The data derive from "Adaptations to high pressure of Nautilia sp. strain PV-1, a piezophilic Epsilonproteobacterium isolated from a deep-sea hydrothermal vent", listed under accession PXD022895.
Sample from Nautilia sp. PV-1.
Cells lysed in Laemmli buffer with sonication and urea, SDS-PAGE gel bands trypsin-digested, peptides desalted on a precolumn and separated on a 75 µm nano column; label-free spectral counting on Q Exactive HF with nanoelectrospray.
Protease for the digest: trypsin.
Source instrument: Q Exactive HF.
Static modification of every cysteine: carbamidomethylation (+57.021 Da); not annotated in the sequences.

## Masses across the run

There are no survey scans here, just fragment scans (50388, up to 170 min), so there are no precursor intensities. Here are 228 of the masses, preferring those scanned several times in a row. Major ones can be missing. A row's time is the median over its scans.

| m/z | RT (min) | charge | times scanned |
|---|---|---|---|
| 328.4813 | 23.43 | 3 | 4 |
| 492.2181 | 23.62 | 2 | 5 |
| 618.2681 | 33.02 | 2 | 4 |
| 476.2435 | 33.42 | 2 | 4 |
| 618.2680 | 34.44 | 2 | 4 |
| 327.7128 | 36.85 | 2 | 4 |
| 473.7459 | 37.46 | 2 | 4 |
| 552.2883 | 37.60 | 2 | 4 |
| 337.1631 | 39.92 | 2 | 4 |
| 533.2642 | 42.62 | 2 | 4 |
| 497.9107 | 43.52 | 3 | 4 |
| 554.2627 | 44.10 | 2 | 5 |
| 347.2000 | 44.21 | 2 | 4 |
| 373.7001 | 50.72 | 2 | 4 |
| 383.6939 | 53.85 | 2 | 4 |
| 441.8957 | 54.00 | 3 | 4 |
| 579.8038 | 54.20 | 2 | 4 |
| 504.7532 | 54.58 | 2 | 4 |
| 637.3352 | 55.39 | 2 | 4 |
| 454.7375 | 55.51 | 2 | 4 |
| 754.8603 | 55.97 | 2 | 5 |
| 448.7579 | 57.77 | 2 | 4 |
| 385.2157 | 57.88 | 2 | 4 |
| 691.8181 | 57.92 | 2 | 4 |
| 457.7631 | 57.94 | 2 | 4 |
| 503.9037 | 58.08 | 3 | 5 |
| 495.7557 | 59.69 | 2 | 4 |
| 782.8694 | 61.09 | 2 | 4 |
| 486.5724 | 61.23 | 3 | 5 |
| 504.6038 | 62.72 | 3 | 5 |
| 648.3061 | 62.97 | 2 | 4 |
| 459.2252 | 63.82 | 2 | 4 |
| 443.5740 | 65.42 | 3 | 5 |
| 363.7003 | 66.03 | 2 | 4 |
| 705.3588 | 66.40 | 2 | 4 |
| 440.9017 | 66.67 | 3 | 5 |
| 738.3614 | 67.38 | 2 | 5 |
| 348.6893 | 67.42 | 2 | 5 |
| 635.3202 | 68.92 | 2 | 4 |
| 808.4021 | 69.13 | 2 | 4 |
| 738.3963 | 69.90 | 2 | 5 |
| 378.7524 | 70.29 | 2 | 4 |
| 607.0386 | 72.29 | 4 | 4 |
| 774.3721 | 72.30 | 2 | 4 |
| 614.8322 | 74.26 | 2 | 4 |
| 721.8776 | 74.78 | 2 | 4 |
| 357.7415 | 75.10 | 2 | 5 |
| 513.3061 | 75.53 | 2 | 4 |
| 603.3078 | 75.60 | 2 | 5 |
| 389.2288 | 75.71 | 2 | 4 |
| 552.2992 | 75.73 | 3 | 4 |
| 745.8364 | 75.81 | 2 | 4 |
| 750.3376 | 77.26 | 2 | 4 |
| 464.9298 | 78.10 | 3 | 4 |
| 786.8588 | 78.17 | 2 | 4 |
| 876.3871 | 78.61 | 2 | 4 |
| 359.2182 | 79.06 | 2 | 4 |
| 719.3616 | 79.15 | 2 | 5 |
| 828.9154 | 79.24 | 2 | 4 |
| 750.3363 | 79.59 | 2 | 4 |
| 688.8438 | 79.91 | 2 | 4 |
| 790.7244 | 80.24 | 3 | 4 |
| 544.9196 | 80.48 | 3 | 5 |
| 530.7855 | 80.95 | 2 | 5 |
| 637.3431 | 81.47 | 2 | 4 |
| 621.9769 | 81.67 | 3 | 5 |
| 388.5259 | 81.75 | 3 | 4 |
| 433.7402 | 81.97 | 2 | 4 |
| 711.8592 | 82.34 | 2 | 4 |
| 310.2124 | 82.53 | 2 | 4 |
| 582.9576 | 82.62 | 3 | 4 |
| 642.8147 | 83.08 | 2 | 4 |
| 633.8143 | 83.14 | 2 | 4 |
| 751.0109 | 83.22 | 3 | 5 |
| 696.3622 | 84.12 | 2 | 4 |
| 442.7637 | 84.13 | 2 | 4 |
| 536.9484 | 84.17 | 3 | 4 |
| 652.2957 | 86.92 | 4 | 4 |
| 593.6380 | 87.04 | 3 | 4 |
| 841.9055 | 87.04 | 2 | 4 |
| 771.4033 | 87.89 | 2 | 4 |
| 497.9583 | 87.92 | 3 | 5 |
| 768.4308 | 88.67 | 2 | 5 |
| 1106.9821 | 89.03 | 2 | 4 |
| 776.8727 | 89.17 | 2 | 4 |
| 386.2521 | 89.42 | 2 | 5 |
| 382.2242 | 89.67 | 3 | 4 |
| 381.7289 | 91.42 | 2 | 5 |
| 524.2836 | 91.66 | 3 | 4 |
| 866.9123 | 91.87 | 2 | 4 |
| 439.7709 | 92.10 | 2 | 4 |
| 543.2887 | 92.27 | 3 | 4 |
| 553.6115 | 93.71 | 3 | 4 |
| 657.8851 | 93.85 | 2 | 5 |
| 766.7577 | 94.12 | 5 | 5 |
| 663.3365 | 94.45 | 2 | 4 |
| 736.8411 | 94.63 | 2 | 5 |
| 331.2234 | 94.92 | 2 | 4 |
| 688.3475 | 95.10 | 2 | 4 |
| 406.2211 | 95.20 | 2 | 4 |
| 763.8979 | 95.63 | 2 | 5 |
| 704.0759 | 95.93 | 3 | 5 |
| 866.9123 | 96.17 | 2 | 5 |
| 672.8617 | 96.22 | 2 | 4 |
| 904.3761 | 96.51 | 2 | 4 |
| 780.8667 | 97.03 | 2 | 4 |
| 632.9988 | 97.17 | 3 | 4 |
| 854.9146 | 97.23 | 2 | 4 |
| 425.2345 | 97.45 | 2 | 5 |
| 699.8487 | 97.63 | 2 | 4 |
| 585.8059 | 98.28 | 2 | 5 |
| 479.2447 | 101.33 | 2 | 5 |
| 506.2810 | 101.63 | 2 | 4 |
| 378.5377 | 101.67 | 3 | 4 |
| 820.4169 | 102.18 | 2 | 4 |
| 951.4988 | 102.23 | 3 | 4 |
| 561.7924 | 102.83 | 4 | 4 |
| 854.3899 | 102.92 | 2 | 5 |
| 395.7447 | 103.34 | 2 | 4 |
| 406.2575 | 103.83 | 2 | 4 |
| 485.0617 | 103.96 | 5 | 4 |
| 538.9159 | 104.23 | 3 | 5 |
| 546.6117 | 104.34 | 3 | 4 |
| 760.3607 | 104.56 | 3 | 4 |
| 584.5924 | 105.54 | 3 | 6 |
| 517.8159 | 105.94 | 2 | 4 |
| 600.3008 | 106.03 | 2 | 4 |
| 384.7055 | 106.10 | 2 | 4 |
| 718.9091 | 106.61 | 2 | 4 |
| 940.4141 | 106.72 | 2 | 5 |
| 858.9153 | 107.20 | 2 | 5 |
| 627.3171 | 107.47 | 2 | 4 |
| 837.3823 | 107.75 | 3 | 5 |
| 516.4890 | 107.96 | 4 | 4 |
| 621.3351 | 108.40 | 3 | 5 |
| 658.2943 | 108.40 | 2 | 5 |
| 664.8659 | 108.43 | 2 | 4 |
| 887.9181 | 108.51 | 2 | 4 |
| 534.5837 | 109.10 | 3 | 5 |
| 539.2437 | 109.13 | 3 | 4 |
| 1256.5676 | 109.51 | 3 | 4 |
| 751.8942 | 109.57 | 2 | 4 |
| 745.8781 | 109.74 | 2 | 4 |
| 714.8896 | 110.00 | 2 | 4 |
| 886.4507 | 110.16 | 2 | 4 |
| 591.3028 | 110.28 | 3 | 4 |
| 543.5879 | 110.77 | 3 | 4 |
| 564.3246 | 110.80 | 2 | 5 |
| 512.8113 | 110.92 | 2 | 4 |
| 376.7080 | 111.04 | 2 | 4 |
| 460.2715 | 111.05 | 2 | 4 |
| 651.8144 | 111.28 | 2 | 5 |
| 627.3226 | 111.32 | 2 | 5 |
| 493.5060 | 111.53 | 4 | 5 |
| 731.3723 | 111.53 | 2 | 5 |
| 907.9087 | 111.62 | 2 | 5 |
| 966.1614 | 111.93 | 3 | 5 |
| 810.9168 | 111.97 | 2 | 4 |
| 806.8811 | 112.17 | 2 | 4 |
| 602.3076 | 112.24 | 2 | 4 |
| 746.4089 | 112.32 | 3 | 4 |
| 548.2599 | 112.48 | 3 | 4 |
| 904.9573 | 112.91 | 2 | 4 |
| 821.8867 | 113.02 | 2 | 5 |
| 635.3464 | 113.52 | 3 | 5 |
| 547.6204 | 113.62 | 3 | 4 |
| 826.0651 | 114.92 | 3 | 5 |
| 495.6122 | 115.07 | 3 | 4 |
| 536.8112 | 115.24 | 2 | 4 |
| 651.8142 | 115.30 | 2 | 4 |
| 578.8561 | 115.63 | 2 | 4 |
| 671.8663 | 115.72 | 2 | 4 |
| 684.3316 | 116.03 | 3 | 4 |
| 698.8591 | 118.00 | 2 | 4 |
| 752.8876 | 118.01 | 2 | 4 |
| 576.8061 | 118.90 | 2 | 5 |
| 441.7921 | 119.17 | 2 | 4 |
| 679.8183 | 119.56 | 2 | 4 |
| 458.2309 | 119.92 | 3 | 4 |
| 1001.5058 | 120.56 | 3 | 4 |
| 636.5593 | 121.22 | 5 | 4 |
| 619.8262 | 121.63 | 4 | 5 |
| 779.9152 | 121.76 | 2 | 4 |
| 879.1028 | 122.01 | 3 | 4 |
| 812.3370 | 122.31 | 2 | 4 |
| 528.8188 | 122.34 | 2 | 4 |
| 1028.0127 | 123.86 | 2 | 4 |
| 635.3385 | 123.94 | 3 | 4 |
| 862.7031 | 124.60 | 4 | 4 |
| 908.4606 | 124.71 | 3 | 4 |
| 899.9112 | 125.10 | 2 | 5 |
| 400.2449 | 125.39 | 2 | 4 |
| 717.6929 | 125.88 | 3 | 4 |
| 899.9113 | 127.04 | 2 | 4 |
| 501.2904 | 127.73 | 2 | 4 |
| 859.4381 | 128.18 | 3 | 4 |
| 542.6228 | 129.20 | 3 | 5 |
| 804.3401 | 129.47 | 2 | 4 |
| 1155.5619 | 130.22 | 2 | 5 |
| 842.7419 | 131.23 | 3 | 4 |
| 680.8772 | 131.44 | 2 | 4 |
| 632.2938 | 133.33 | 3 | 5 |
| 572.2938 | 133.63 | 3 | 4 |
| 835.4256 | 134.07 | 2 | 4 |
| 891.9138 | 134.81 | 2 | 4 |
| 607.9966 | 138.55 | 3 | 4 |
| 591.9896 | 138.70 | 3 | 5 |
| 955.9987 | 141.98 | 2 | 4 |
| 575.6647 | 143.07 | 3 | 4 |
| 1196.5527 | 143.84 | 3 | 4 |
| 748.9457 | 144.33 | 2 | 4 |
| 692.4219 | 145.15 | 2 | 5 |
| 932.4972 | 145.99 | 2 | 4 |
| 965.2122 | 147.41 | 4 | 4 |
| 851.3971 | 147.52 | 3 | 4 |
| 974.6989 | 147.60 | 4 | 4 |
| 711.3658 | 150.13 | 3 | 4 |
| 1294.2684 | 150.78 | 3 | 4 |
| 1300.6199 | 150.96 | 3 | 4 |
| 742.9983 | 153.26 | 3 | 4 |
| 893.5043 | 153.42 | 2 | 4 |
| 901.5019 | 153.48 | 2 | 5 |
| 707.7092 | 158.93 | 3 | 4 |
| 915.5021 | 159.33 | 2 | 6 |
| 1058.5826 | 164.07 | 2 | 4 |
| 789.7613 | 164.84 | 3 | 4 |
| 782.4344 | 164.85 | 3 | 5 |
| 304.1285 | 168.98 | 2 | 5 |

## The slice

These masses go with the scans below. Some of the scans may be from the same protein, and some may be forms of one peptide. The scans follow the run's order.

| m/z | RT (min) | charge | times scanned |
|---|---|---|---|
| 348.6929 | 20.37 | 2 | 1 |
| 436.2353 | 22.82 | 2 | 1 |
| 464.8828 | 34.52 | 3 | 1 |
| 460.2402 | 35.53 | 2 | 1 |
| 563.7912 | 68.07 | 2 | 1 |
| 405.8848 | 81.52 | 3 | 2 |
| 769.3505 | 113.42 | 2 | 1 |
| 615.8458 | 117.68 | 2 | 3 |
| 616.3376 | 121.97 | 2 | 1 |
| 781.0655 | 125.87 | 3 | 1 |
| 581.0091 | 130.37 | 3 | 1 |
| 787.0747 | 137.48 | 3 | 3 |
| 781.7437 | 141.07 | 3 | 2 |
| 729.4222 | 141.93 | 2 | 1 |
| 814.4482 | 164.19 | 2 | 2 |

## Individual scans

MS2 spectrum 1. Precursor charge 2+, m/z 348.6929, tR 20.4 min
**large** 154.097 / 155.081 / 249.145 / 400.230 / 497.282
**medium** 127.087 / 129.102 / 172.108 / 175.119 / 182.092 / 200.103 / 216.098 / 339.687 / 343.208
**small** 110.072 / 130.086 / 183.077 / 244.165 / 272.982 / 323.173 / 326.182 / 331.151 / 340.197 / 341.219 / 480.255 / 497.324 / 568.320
Likeliest peptide: QAPGPAR [near certain]
From: Keratin, type I cytoskeletal 17 (KRT17, Q04695, Homo sapiens) (or a close relative), a common contaminant
Labelled peaks:
175.119,y1
343.208,y3
400.230,y4
497.282,y5
249.145,y5(2+)
568.320,y6
200.103,b2
326.182,y3-NH3
480.255,y5-NH3
182.092,b2-H2O
183.077,b2-NH3
172.108,a2
339.687,prec-H2O(2+)
127.087,int. PG-CO
155.081,int. PG
323.173,int. APGP

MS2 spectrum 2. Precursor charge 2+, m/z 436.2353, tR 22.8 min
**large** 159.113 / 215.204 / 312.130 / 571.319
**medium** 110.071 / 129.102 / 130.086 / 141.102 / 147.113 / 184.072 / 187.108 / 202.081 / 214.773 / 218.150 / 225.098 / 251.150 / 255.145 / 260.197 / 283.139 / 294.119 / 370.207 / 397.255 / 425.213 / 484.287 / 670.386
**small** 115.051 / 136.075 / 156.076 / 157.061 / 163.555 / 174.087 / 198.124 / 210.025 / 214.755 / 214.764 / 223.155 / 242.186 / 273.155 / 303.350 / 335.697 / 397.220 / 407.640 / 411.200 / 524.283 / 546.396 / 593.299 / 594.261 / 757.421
Likeliest peptide: GGSVSSHIK [near certain]
From: Indolepyruvate oxidoreductase subunit IorB (NAMH_0991, B9L9T3, Nautilia profundicola)
Labelled peaks:
147.113,y1
260.197,y2
397.255,y3
484.287,y4
571.319,y5
670.386,y6
335.697,y6(2+)
757.421,y7
115.051,b2
202.081,b3
129.102,y1-H2O
130.086,y1-NH3
242.186,y2-H2O
370.207,y7-H2O(2+)
184.072,b3-H2O
283.139,b4-H2O
594.261,b7-H2O
174.087,a3
159.113,int. SV-CO
187.108,int. SV
223.155,int. HI-CO
225.098,int. SH
251.150,int. HI
294.119,int. SSH-H2O
312.130,int. SSH
411.200,int. VSSH
425.213,int. SSHI
110.071,immonium H

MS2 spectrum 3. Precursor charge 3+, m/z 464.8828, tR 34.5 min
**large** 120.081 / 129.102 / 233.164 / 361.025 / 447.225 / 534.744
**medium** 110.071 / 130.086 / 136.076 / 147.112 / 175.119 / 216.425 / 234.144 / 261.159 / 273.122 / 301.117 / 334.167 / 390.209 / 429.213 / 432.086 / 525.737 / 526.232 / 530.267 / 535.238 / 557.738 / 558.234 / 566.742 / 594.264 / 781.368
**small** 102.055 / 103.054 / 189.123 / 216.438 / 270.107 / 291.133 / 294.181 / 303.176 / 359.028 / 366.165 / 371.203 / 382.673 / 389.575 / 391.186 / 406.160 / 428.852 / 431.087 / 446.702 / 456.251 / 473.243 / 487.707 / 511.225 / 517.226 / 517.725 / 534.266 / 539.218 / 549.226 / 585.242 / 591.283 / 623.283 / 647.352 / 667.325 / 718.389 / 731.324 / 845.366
Likeliest peptide: FLGTENHGM(ox)SQR [near certain]
From: Indolepyruvate oxidoreductase subunit IorB (NAMH_0991, B9L9T3, Nautilia profundicola)
Labelled peaks:
175.119,y1
303.176,y2
390.209,y3
594.264,y5
731.324,y6
366.165,y6(2+)
845.366,y7
487.707,y8(2+)
566.742,y10(2+)
623.283,y11(2+)
261.159,b2
473.243,y4-CH4SO
530.267,y5-CH4SO
667.325,y6-CH4SO
334.167,y6-CH4SO(2+)
781.368,y7-CH4SO
534.744,y10-CH4SO(2+)
557.738,y10-H2O(2+)
558.234,y10-NH3(2+)
591.283,y11-CH4SO(2+)
391.186,b7-H2O(2+)
233.164,a2
102.055,immonium E
110.071,immonium H
120.081,immonium F

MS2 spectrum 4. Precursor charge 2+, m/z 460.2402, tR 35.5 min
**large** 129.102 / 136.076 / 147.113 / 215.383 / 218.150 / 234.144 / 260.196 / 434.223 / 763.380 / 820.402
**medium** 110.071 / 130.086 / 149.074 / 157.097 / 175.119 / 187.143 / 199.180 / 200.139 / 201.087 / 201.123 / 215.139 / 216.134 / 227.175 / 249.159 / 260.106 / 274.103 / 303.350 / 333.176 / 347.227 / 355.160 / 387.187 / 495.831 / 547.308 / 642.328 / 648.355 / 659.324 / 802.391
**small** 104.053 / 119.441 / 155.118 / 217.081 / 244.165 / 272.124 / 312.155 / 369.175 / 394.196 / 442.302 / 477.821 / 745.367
Likeliest peptide: VGDTITDAK [near certain]
From: Elongation factor 4 (lepA, B9L5T6, Nautilia profundicola)
Labelled peaks:
147.113,y1
218.150,y2
333.176,y3
434.223,y4
547.308,y5
648.355,y6
763.380,y7
820.402,y8
157.097,b2
272.124,b3
130.086,y1-NH3
200.139,y2-H2O
201.123,y2-NH3
745.367,y7-H2O
802.391,y8-H2O
355.160,b4-H2O
129.102,a2
187.143,int. TI-CO
215.139,int. TI
217.081,int. DT
274.103,int. GDT
387.187,int. GDTI

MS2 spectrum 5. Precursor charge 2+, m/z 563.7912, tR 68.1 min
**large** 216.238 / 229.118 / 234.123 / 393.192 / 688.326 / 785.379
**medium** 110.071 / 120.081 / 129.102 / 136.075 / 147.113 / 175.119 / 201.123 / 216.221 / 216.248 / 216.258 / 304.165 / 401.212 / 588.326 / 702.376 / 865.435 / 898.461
Likeliest peptide: no peptide assigned

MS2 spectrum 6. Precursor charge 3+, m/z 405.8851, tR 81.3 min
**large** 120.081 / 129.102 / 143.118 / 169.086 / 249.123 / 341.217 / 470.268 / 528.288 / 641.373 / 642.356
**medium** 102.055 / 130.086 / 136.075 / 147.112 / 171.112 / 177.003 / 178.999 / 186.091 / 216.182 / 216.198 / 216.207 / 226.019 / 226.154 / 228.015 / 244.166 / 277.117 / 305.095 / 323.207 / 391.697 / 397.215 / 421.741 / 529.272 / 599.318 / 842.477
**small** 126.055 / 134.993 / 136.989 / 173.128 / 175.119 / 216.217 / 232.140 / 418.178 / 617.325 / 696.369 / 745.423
Likeliest peptide: FEPPKFEPPK [near certain]
From: Spfh domain protein (NAMH_1558, B9L6F9, Nautilia profundicola)
Labelled peaks:
147.112,y1
244.166,y2
341.217,y3
171.112,y3(2+)
617.325,y5
745.423,y6
842.477,y7
421.741,y7(2+)
277.117,b2
599.318,b5
129.102,y1-H2O
130.086,y1-NH3
226.154,y2-H2O
323.207,y3-H2O
249.123,a2
696.369,int. PPKFEP
102.055,immonium E
120.081,immonium F

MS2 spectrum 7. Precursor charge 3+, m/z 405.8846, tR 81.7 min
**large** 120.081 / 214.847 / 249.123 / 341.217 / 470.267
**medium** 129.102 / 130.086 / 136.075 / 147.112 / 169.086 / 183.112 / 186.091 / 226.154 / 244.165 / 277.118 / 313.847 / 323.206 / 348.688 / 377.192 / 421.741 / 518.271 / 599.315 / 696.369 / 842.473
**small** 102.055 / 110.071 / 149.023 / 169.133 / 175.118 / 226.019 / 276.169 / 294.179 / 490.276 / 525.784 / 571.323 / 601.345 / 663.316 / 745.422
The same precursor as scan 6 and at about the same time. Shared peaks include scan 6's b2, b5, y1, y2, y3, y6, y7 and y7(2+).
Likeliest peptide: FEPPKFEPPK [near certain]
From: Spfh domain protein (NAMH_1558, B9L6F9, Nautilia profundicola)
Labelled peaks:
147.112,y1
244.165,y2
341.217,y3
745.422,y6
842.473,y7
421.741,y7(2+)
313.847,y8(3+)
277.118,b2
599.315,b5
129.102,y1-H2O
130.086,y1-NH3
226.154,y2-H2O
323.206,y3-H2O
525.784,y9-H2O(2+)
249.123,a2
571.323,a5
276.169,int. KF
696.369,int. PPKFEP
102.055,immonium E
120.081,immonium F

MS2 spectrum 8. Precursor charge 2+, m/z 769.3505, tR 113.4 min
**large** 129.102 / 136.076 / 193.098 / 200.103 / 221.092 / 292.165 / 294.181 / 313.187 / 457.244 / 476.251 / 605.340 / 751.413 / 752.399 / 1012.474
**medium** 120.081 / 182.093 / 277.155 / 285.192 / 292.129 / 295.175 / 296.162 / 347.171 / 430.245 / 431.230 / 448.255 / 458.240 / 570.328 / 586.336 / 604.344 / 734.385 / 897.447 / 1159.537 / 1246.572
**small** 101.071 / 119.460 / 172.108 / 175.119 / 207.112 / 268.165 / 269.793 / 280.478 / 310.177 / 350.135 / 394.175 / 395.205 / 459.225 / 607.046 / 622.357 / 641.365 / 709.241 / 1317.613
Likeliest peptide: GYASFDYEPIGYR [near certain]
From: Elongation factor 4 (lepA, B9L5T6, Nautilia profundicola)
Labelled peaks:
175.119,y1
395.205,y3
605.340,y5
734.385,y6
897.447,y7
1012.474,y8
1159.537,y9
1246.572,y10
1317.613,y11
221.092,b2
292.129,b3
193.098,a2
268.165,int. PIG
350.135,int. SFD
431.230,int. PIGY
120.081,immonium F
136.076,immonium Y

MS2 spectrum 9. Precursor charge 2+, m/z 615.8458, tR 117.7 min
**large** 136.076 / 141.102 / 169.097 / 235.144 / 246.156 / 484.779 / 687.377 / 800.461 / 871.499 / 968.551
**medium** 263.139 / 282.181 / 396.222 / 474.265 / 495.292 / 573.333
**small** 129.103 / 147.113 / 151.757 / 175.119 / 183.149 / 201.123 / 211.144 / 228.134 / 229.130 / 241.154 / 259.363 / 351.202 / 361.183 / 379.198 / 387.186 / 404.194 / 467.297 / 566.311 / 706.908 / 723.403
Likeliest peptide: VYPAINVLDAR [near certain]
From: Spfh domain protein (NAMH_1558, B9L6F9, Nautilia profundicola)
Labelled peaks:
175.119,y1
246.156,y2
361.183,y3
474.265,y4
573.333,y5
687.377,y6
800.461,y7
871.499,y8
968.551,y9
484.779,y9(2+)
566.311,y10(2+)
263.139,b2
229.130,y2-NH3
235.144,a2
141.102,int. PA-CO
169.097,int. PA
228.134,int. IN
282.181,int. PAI
396.222,int. PAIN
495.292,int. PAINV
136.076,immonium Y

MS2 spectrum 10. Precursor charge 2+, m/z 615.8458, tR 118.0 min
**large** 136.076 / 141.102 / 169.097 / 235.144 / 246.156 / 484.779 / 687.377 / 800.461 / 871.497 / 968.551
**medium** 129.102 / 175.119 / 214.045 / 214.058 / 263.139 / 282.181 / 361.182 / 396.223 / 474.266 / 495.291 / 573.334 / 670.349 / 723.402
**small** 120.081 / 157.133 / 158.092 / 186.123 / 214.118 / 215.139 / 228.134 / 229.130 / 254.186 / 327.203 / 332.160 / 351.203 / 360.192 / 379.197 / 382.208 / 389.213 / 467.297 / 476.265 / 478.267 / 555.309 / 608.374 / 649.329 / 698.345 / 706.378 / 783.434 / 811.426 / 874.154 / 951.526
The same precursor as scan 9 and at about the same time. Recurring here: that scan's y3, y4, y5, y6, y7, y8, y9 and y9(2+).
Likeliest peptide: VYPAINVLDAR [near certain]
From: Spfh domain protein (NAMH_1558, B9L6F9, Nautilia profundicola)
Labelled peaks:
175.119,y1
246.156,y2
361.182,y3
474.266,y4
573.334,y5
687.377,y6
800.461,y7
871.497,y8
968.551,y9
484.779,y9(2+)
263.139,b2
360.192,b3
158.092,y1-NH3
229.130,y2-NH3
670.349,y6-NH3
783.434,y7-NH3
951.526,y9-NH3
476.265,y9-NH3(2+)
235.144,a2
141.102,int. PA-CO
169.097,int. PA
186.123,int. NV-CO
214.118,int. NV
228.134,int. IN
282.181,int. PAI
327.203,int. INV
332.160,int. YPA
396.223,int. PAIN
495.291,int. PAINV
608.374,int. PAINVL
136.076,immonium Y

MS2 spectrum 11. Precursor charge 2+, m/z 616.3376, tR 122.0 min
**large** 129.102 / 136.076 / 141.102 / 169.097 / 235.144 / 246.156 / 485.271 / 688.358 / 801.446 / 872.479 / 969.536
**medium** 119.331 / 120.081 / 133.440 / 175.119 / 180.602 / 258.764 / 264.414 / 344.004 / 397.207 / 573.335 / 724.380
Compared with scan 9, this peptide measures about 0.98 Da heavier. Shared peaks include scan 9's y1, y2 and y5. Moved by the same mass, divided by the ion's charge: that scan's y6 to 688.358, y7 to 801.446, y8 to 872.479, y9 to 969.536, y9(2+) to 485.271.
Likeliest peptide: VYPAIN(deam)VLDAR [near certain]
From: Spfh domain protein (NAMH_1558, B9L6F9, Nautilia profundicola)
Labelled peaks:
175.119,y1
246.156,y2
573.335,y5
688.358,y6
801.446,y7
872.479,y8
969.536,y9
485.271,y9(2+)
235.144,a2
141.102,int. PA-CO
169.097,int. PA
397.207,int. PAIN(deam)
136.076,immonium Y

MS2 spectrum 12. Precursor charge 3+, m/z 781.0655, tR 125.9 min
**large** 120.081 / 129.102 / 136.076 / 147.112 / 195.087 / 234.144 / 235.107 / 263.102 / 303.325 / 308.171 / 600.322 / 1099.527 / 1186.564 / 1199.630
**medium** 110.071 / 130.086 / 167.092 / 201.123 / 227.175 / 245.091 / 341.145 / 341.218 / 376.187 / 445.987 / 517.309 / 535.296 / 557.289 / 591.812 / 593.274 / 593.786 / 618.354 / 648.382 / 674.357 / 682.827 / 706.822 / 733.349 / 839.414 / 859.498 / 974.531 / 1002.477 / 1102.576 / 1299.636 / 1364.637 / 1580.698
Likeliest peptide: GHILNLIDTPGHVDFSYEVSK [very likely]
From: Elongation factor 4 (lepA, B9L5T6, Nautilia profundicola)
Labelled peaks:
147.112,y1
234.144,y2
1364.637,y12
682.827,y12(2+)
733.349,y13(2+)
195.087,b2
308.171,b3
535.296,b5
648.382,b6
129.102,y1-H2O
130.086,y1-NH3
167.092,a2
341.218,int. ILN
110.071,immonium H
120.081,immonium F
136.076,immonium Y

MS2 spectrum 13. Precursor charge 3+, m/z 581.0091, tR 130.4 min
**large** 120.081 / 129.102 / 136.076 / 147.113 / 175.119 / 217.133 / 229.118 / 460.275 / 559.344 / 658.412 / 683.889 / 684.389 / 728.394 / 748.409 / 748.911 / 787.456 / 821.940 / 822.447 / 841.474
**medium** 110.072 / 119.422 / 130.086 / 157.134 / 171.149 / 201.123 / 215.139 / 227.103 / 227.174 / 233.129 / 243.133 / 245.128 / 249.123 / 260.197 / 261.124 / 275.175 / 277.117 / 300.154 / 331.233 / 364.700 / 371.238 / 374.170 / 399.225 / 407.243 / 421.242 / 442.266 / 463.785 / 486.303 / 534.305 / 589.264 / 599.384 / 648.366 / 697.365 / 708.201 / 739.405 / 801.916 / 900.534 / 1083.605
Likeliest peptide: no reliable match

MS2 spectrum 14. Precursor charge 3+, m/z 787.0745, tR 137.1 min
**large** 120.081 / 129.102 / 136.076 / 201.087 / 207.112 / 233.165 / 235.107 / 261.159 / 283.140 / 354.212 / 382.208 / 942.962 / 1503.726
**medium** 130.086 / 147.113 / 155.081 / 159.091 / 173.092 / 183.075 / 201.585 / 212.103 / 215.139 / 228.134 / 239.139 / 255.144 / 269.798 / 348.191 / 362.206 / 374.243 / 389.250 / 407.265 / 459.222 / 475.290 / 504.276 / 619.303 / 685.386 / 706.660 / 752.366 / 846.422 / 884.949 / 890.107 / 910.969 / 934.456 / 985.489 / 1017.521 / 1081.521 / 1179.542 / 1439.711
Likeliest peptide: IFLTPGGAVPNIWM(ox)NIDDNKK [near certain]
From: Spfh domain protein (NAMH_1558, B9L6F9, Nautilia profundicola)
Labelled peaks:
147.113,y1
389.250,y3
504.276,y4
619.303,y5
846.422,y7
1179.542,y9
1503.726,y12
752.366,y12(2+)
942.962,y17(2+)
261.159,b2
374.243,b3
475.290,b4
129.102,y1-H2O
130.086,y1-NH3
910.969,y17-CH4SO(2+)
934.456,y17-NH3(2+)
233.165,a2
155.081,int. PG
212.103,int. PN
215.139,int. LT
228.134,int. NI
283.140,int. PGGA
362.206,int. FLT
382.208,int. AVPN
120.081,immonium F
159.091,immonium W

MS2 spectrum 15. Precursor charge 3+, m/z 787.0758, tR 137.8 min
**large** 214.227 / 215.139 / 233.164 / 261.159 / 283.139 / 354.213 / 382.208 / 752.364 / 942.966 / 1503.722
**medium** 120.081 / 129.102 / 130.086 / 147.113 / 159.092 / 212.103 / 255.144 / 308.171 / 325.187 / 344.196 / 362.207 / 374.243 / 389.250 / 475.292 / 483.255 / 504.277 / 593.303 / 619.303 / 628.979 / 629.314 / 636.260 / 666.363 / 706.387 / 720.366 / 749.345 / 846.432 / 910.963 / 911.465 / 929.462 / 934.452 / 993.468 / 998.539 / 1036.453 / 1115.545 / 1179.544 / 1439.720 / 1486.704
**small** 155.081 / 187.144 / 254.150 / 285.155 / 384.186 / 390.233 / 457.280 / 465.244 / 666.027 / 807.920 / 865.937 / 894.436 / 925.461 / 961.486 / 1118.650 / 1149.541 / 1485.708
Same precursor as scan 14. The peaks in common include scan 14's y3, y4, y5, y7, y9, y12, y12(2+) and y17(2+).
Likeliest peptide: IFLTPGGAVPNIWM(ox)NIDDNKK [near certain]
From: Spfh domain protein (NAMH_1558, B9L6F9, Nautilia profundicola)
Labelled peaks:
147.113,y1
389.250,y3
504.277,y4
619.303,y5
846.432,y7
993.468,y8
1179.544,y9
1503.722,y12
752.364,y12(2+)
894.436,y16(2+)
942.966,y17(2+)
261.159,b2
374.243,b3
475.292,b4
129.102,y1-H2O
130.086,y1-NH3
929.462,y8-CH4SO
1115.545,y9-CH4SO
1439.720,y12-CH4SO
1485.708,y12-H2O
1486.704,y12-NH3
720.366,y12-CH4SO(2+)
910.963,y17-CH4SO(2+)
934.452,y17-NH3(2+)
457.280,b4-H2O
233.164,a2
155.081,int. PG
187.144,int. LT-CO
212.103,int. PN
215.139,int. LT
283.139,int. PGGA
285.155,int. GGAV
325.187,int. PNI
344.196,int. FLT-H2O
362.207,int. FLT
382.208,int. AVPN
120.081,immonium F
159.092,immonium W
911.465,y17-CH4SO(2+) M+1

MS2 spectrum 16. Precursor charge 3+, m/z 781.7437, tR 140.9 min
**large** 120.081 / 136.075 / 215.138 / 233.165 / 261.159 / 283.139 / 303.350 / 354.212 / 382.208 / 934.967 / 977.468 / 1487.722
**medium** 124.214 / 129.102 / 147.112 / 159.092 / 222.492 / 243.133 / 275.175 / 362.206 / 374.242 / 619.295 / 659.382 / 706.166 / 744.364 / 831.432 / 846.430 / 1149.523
Compared with scan 14, this peptide measures about 15.99 Da lighter. The peaks in common include that scan's b2, b3, y1, y5 and y7. Shifted by that mass, divided by the ion's charge: scan 14's y12 to 1487.722, y12(2+) to 744.364, y17(2+) to 934.967.
Likeliest peptide: IFLTPGGAVPNIWMNIDDNKK [very likely]
From: Spfh domain protein (NAMH_1558, B9L6F9, Nautilia profundicola)
Labelled peaks:
147.112,y1
619.295,y5
846.430,y7
977.468,y8
1487.722,y12
744.364,y12(2+)
934.967,y17(2+)
261.159,b2
374.242,b3
129.102,y1-H2O
233.165,a2
215.138,int. LT
283.139,int. PGGA
362.206,int. FLT
382.208,int. AVPN
120.081,immonium F
159.092,immonium W

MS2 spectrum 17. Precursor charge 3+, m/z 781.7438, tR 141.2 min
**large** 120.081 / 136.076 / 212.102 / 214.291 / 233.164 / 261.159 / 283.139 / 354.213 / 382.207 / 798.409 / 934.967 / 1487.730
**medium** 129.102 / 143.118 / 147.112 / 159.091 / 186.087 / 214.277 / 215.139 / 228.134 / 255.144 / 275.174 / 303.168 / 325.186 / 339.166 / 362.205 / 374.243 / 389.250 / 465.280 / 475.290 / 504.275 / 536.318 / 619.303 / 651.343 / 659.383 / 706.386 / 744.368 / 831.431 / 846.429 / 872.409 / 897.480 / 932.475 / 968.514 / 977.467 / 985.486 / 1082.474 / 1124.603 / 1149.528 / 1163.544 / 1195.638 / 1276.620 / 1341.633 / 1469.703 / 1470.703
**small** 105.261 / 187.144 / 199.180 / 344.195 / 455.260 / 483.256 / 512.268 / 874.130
Same precursor as scan 16 and at about the same time. Shared peaks include that scan's b3, y1, y5, y7, y8, y12, y12(2+) and y17(2+).
Likeliest peptide: IFLTPGGAVPNIWMNIDDNKK [near certain]
From: Spfh domain protein (NAMH_1558, B9L6F9, Nautilia profundicola)
Labelled peaks:
147.112,y1
389.250,y3
504.275,y4
619.303,y5
846.429,y7
977.467,y8
1163.544,y9
1276.620,y10
1487.730,y12
744.368,y12(2+)
934.967,y17(2+)
985.486,y18(2+)
261.159,b2
374.243,b3
475.290,b4
129.102,y1-H2O
1469.703,y12-H2O
1470.703,y12-NH3
233.164,a2
186.087,int. GGA
187.144,int. LT-CO
212.102,int. PN
215.139,int. LT
228.134,int. NI
283.139,int. PGGA
325.186,int. PNI
344.195,int. FLT-H2O
362.205,int. FLT
382.207,int. AVPN
120.081,immonium F
159.091,immonium W

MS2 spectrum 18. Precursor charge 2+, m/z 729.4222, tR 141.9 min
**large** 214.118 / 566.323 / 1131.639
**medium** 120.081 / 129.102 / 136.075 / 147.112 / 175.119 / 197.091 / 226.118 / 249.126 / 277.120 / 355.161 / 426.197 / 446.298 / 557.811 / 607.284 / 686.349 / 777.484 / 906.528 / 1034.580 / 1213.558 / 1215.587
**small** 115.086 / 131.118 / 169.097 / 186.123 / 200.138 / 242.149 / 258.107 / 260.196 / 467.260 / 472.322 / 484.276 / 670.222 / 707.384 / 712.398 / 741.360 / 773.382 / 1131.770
Likeliest peptide: VNIPQEAFLSVLK [near certain]
From: Elongation factor 4 (lepA, B9L5T6, Nautilia profundicola)
Labelled peaks:
147.112,y1
260.196,y2
446.298,y4
777.484,y7
906.528,y8
1034.580,y9
1131.639,y10
566.323,y10(2+)
214.118,b2
129.102,y1-H2O
557.811,y10-NH3(2+)
197.091,b2-NH3
186.123,a2
226.118,int. PQ
258.107,int. QE
355.161,int. PQE
426.197,int. PQEA
686.349,int. PQEAFL
120.081,immonium F

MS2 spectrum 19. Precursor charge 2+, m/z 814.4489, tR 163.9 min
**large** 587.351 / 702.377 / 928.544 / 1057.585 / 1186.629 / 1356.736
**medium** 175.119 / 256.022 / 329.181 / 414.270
Likeliest peptide: TGIGIEELLDAIVER [near certain]
From: Elongation factor 4 (lepA, B9L5T6, Nautilia profundicola)
Labelled peaks:
175.119,y1
587.351,y5
702.377,y6
928.544,y8
1057.585,y9
1186.629,y10
1356.736,y12
329.181,b4

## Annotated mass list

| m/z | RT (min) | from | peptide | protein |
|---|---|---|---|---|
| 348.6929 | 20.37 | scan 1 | QAPGPAR | KRT17 of Homo sapiens (or a close relative), a contaminant |
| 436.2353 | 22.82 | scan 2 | GGSVSSHIK | Indolepyruvate oxidoreductase subunit IorB (B9L9T3) |
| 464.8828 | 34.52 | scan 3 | FLGTENHGM(ox)SQR | Indolepyruvate oxidoreductase subunit IorB (B9L9T3) |
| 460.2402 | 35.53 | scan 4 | VGDTITDAK | lepA |
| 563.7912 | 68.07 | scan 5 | unassigned | - |
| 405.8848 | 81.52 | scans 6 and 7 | FEPPKFEPPK | Spfh domain protein (B9L6F9) |
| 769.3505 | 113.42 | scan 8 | GYASFDYEPIGYR | lepA |
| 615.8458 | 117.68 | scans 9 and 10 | VYPAINVLDAR | Spfh domain protein (B9L6F9) |
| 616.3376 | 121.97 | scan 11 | VYPAIN(deam)VLDAR | Spfh domain protein (B9L6F9) |
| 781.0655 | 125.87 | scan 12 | GHILNLIDTPGHVDFSYEVSK | lepA |
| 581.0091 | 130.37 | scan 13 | unassigned | - |
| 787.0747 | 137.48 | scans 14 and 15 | IFLTPGGAVPNIWM(ox)NIDDNKK | Spfh domain protein (B9L6F9) |
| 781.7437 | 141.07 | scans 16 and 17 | IFLTPGGAVPNIWMNIDDNKK | Spfh domain protein (B9L6F9) |
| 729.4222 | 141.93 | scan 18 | VNIPQEAFLSVLK | lepA |
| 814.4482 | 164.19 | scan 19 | TGIGIEELLDAIVER | lepA |

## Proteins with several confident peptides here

- Scans 2 and 3: 2 peptides of Indolepyruvate oxidoreductase subunit IorB (NAMH_0991, B9L9T3, Nautilia profundicola). These scans cover residues 33-53 of its 174 residues.
- Scans 4, 8, 12, 18 and 19: 5 peptides of Elongation factor 4 (lepA, B9L5T6, Nautilia profundicola). These scans cover residues 67-87, 162-176, 268-276, 463-475 and 580-592 of its 594 residues.
- Scans 6, 7, 9, 10, 11, 14, 15, 16 and 17: 3 peptides of Spfh domain protein (NAMH_1558, B9L6F9, Nautilia profundicola). These scans cover residues 22-31, 123-133 and 330-350 of its 356 residues.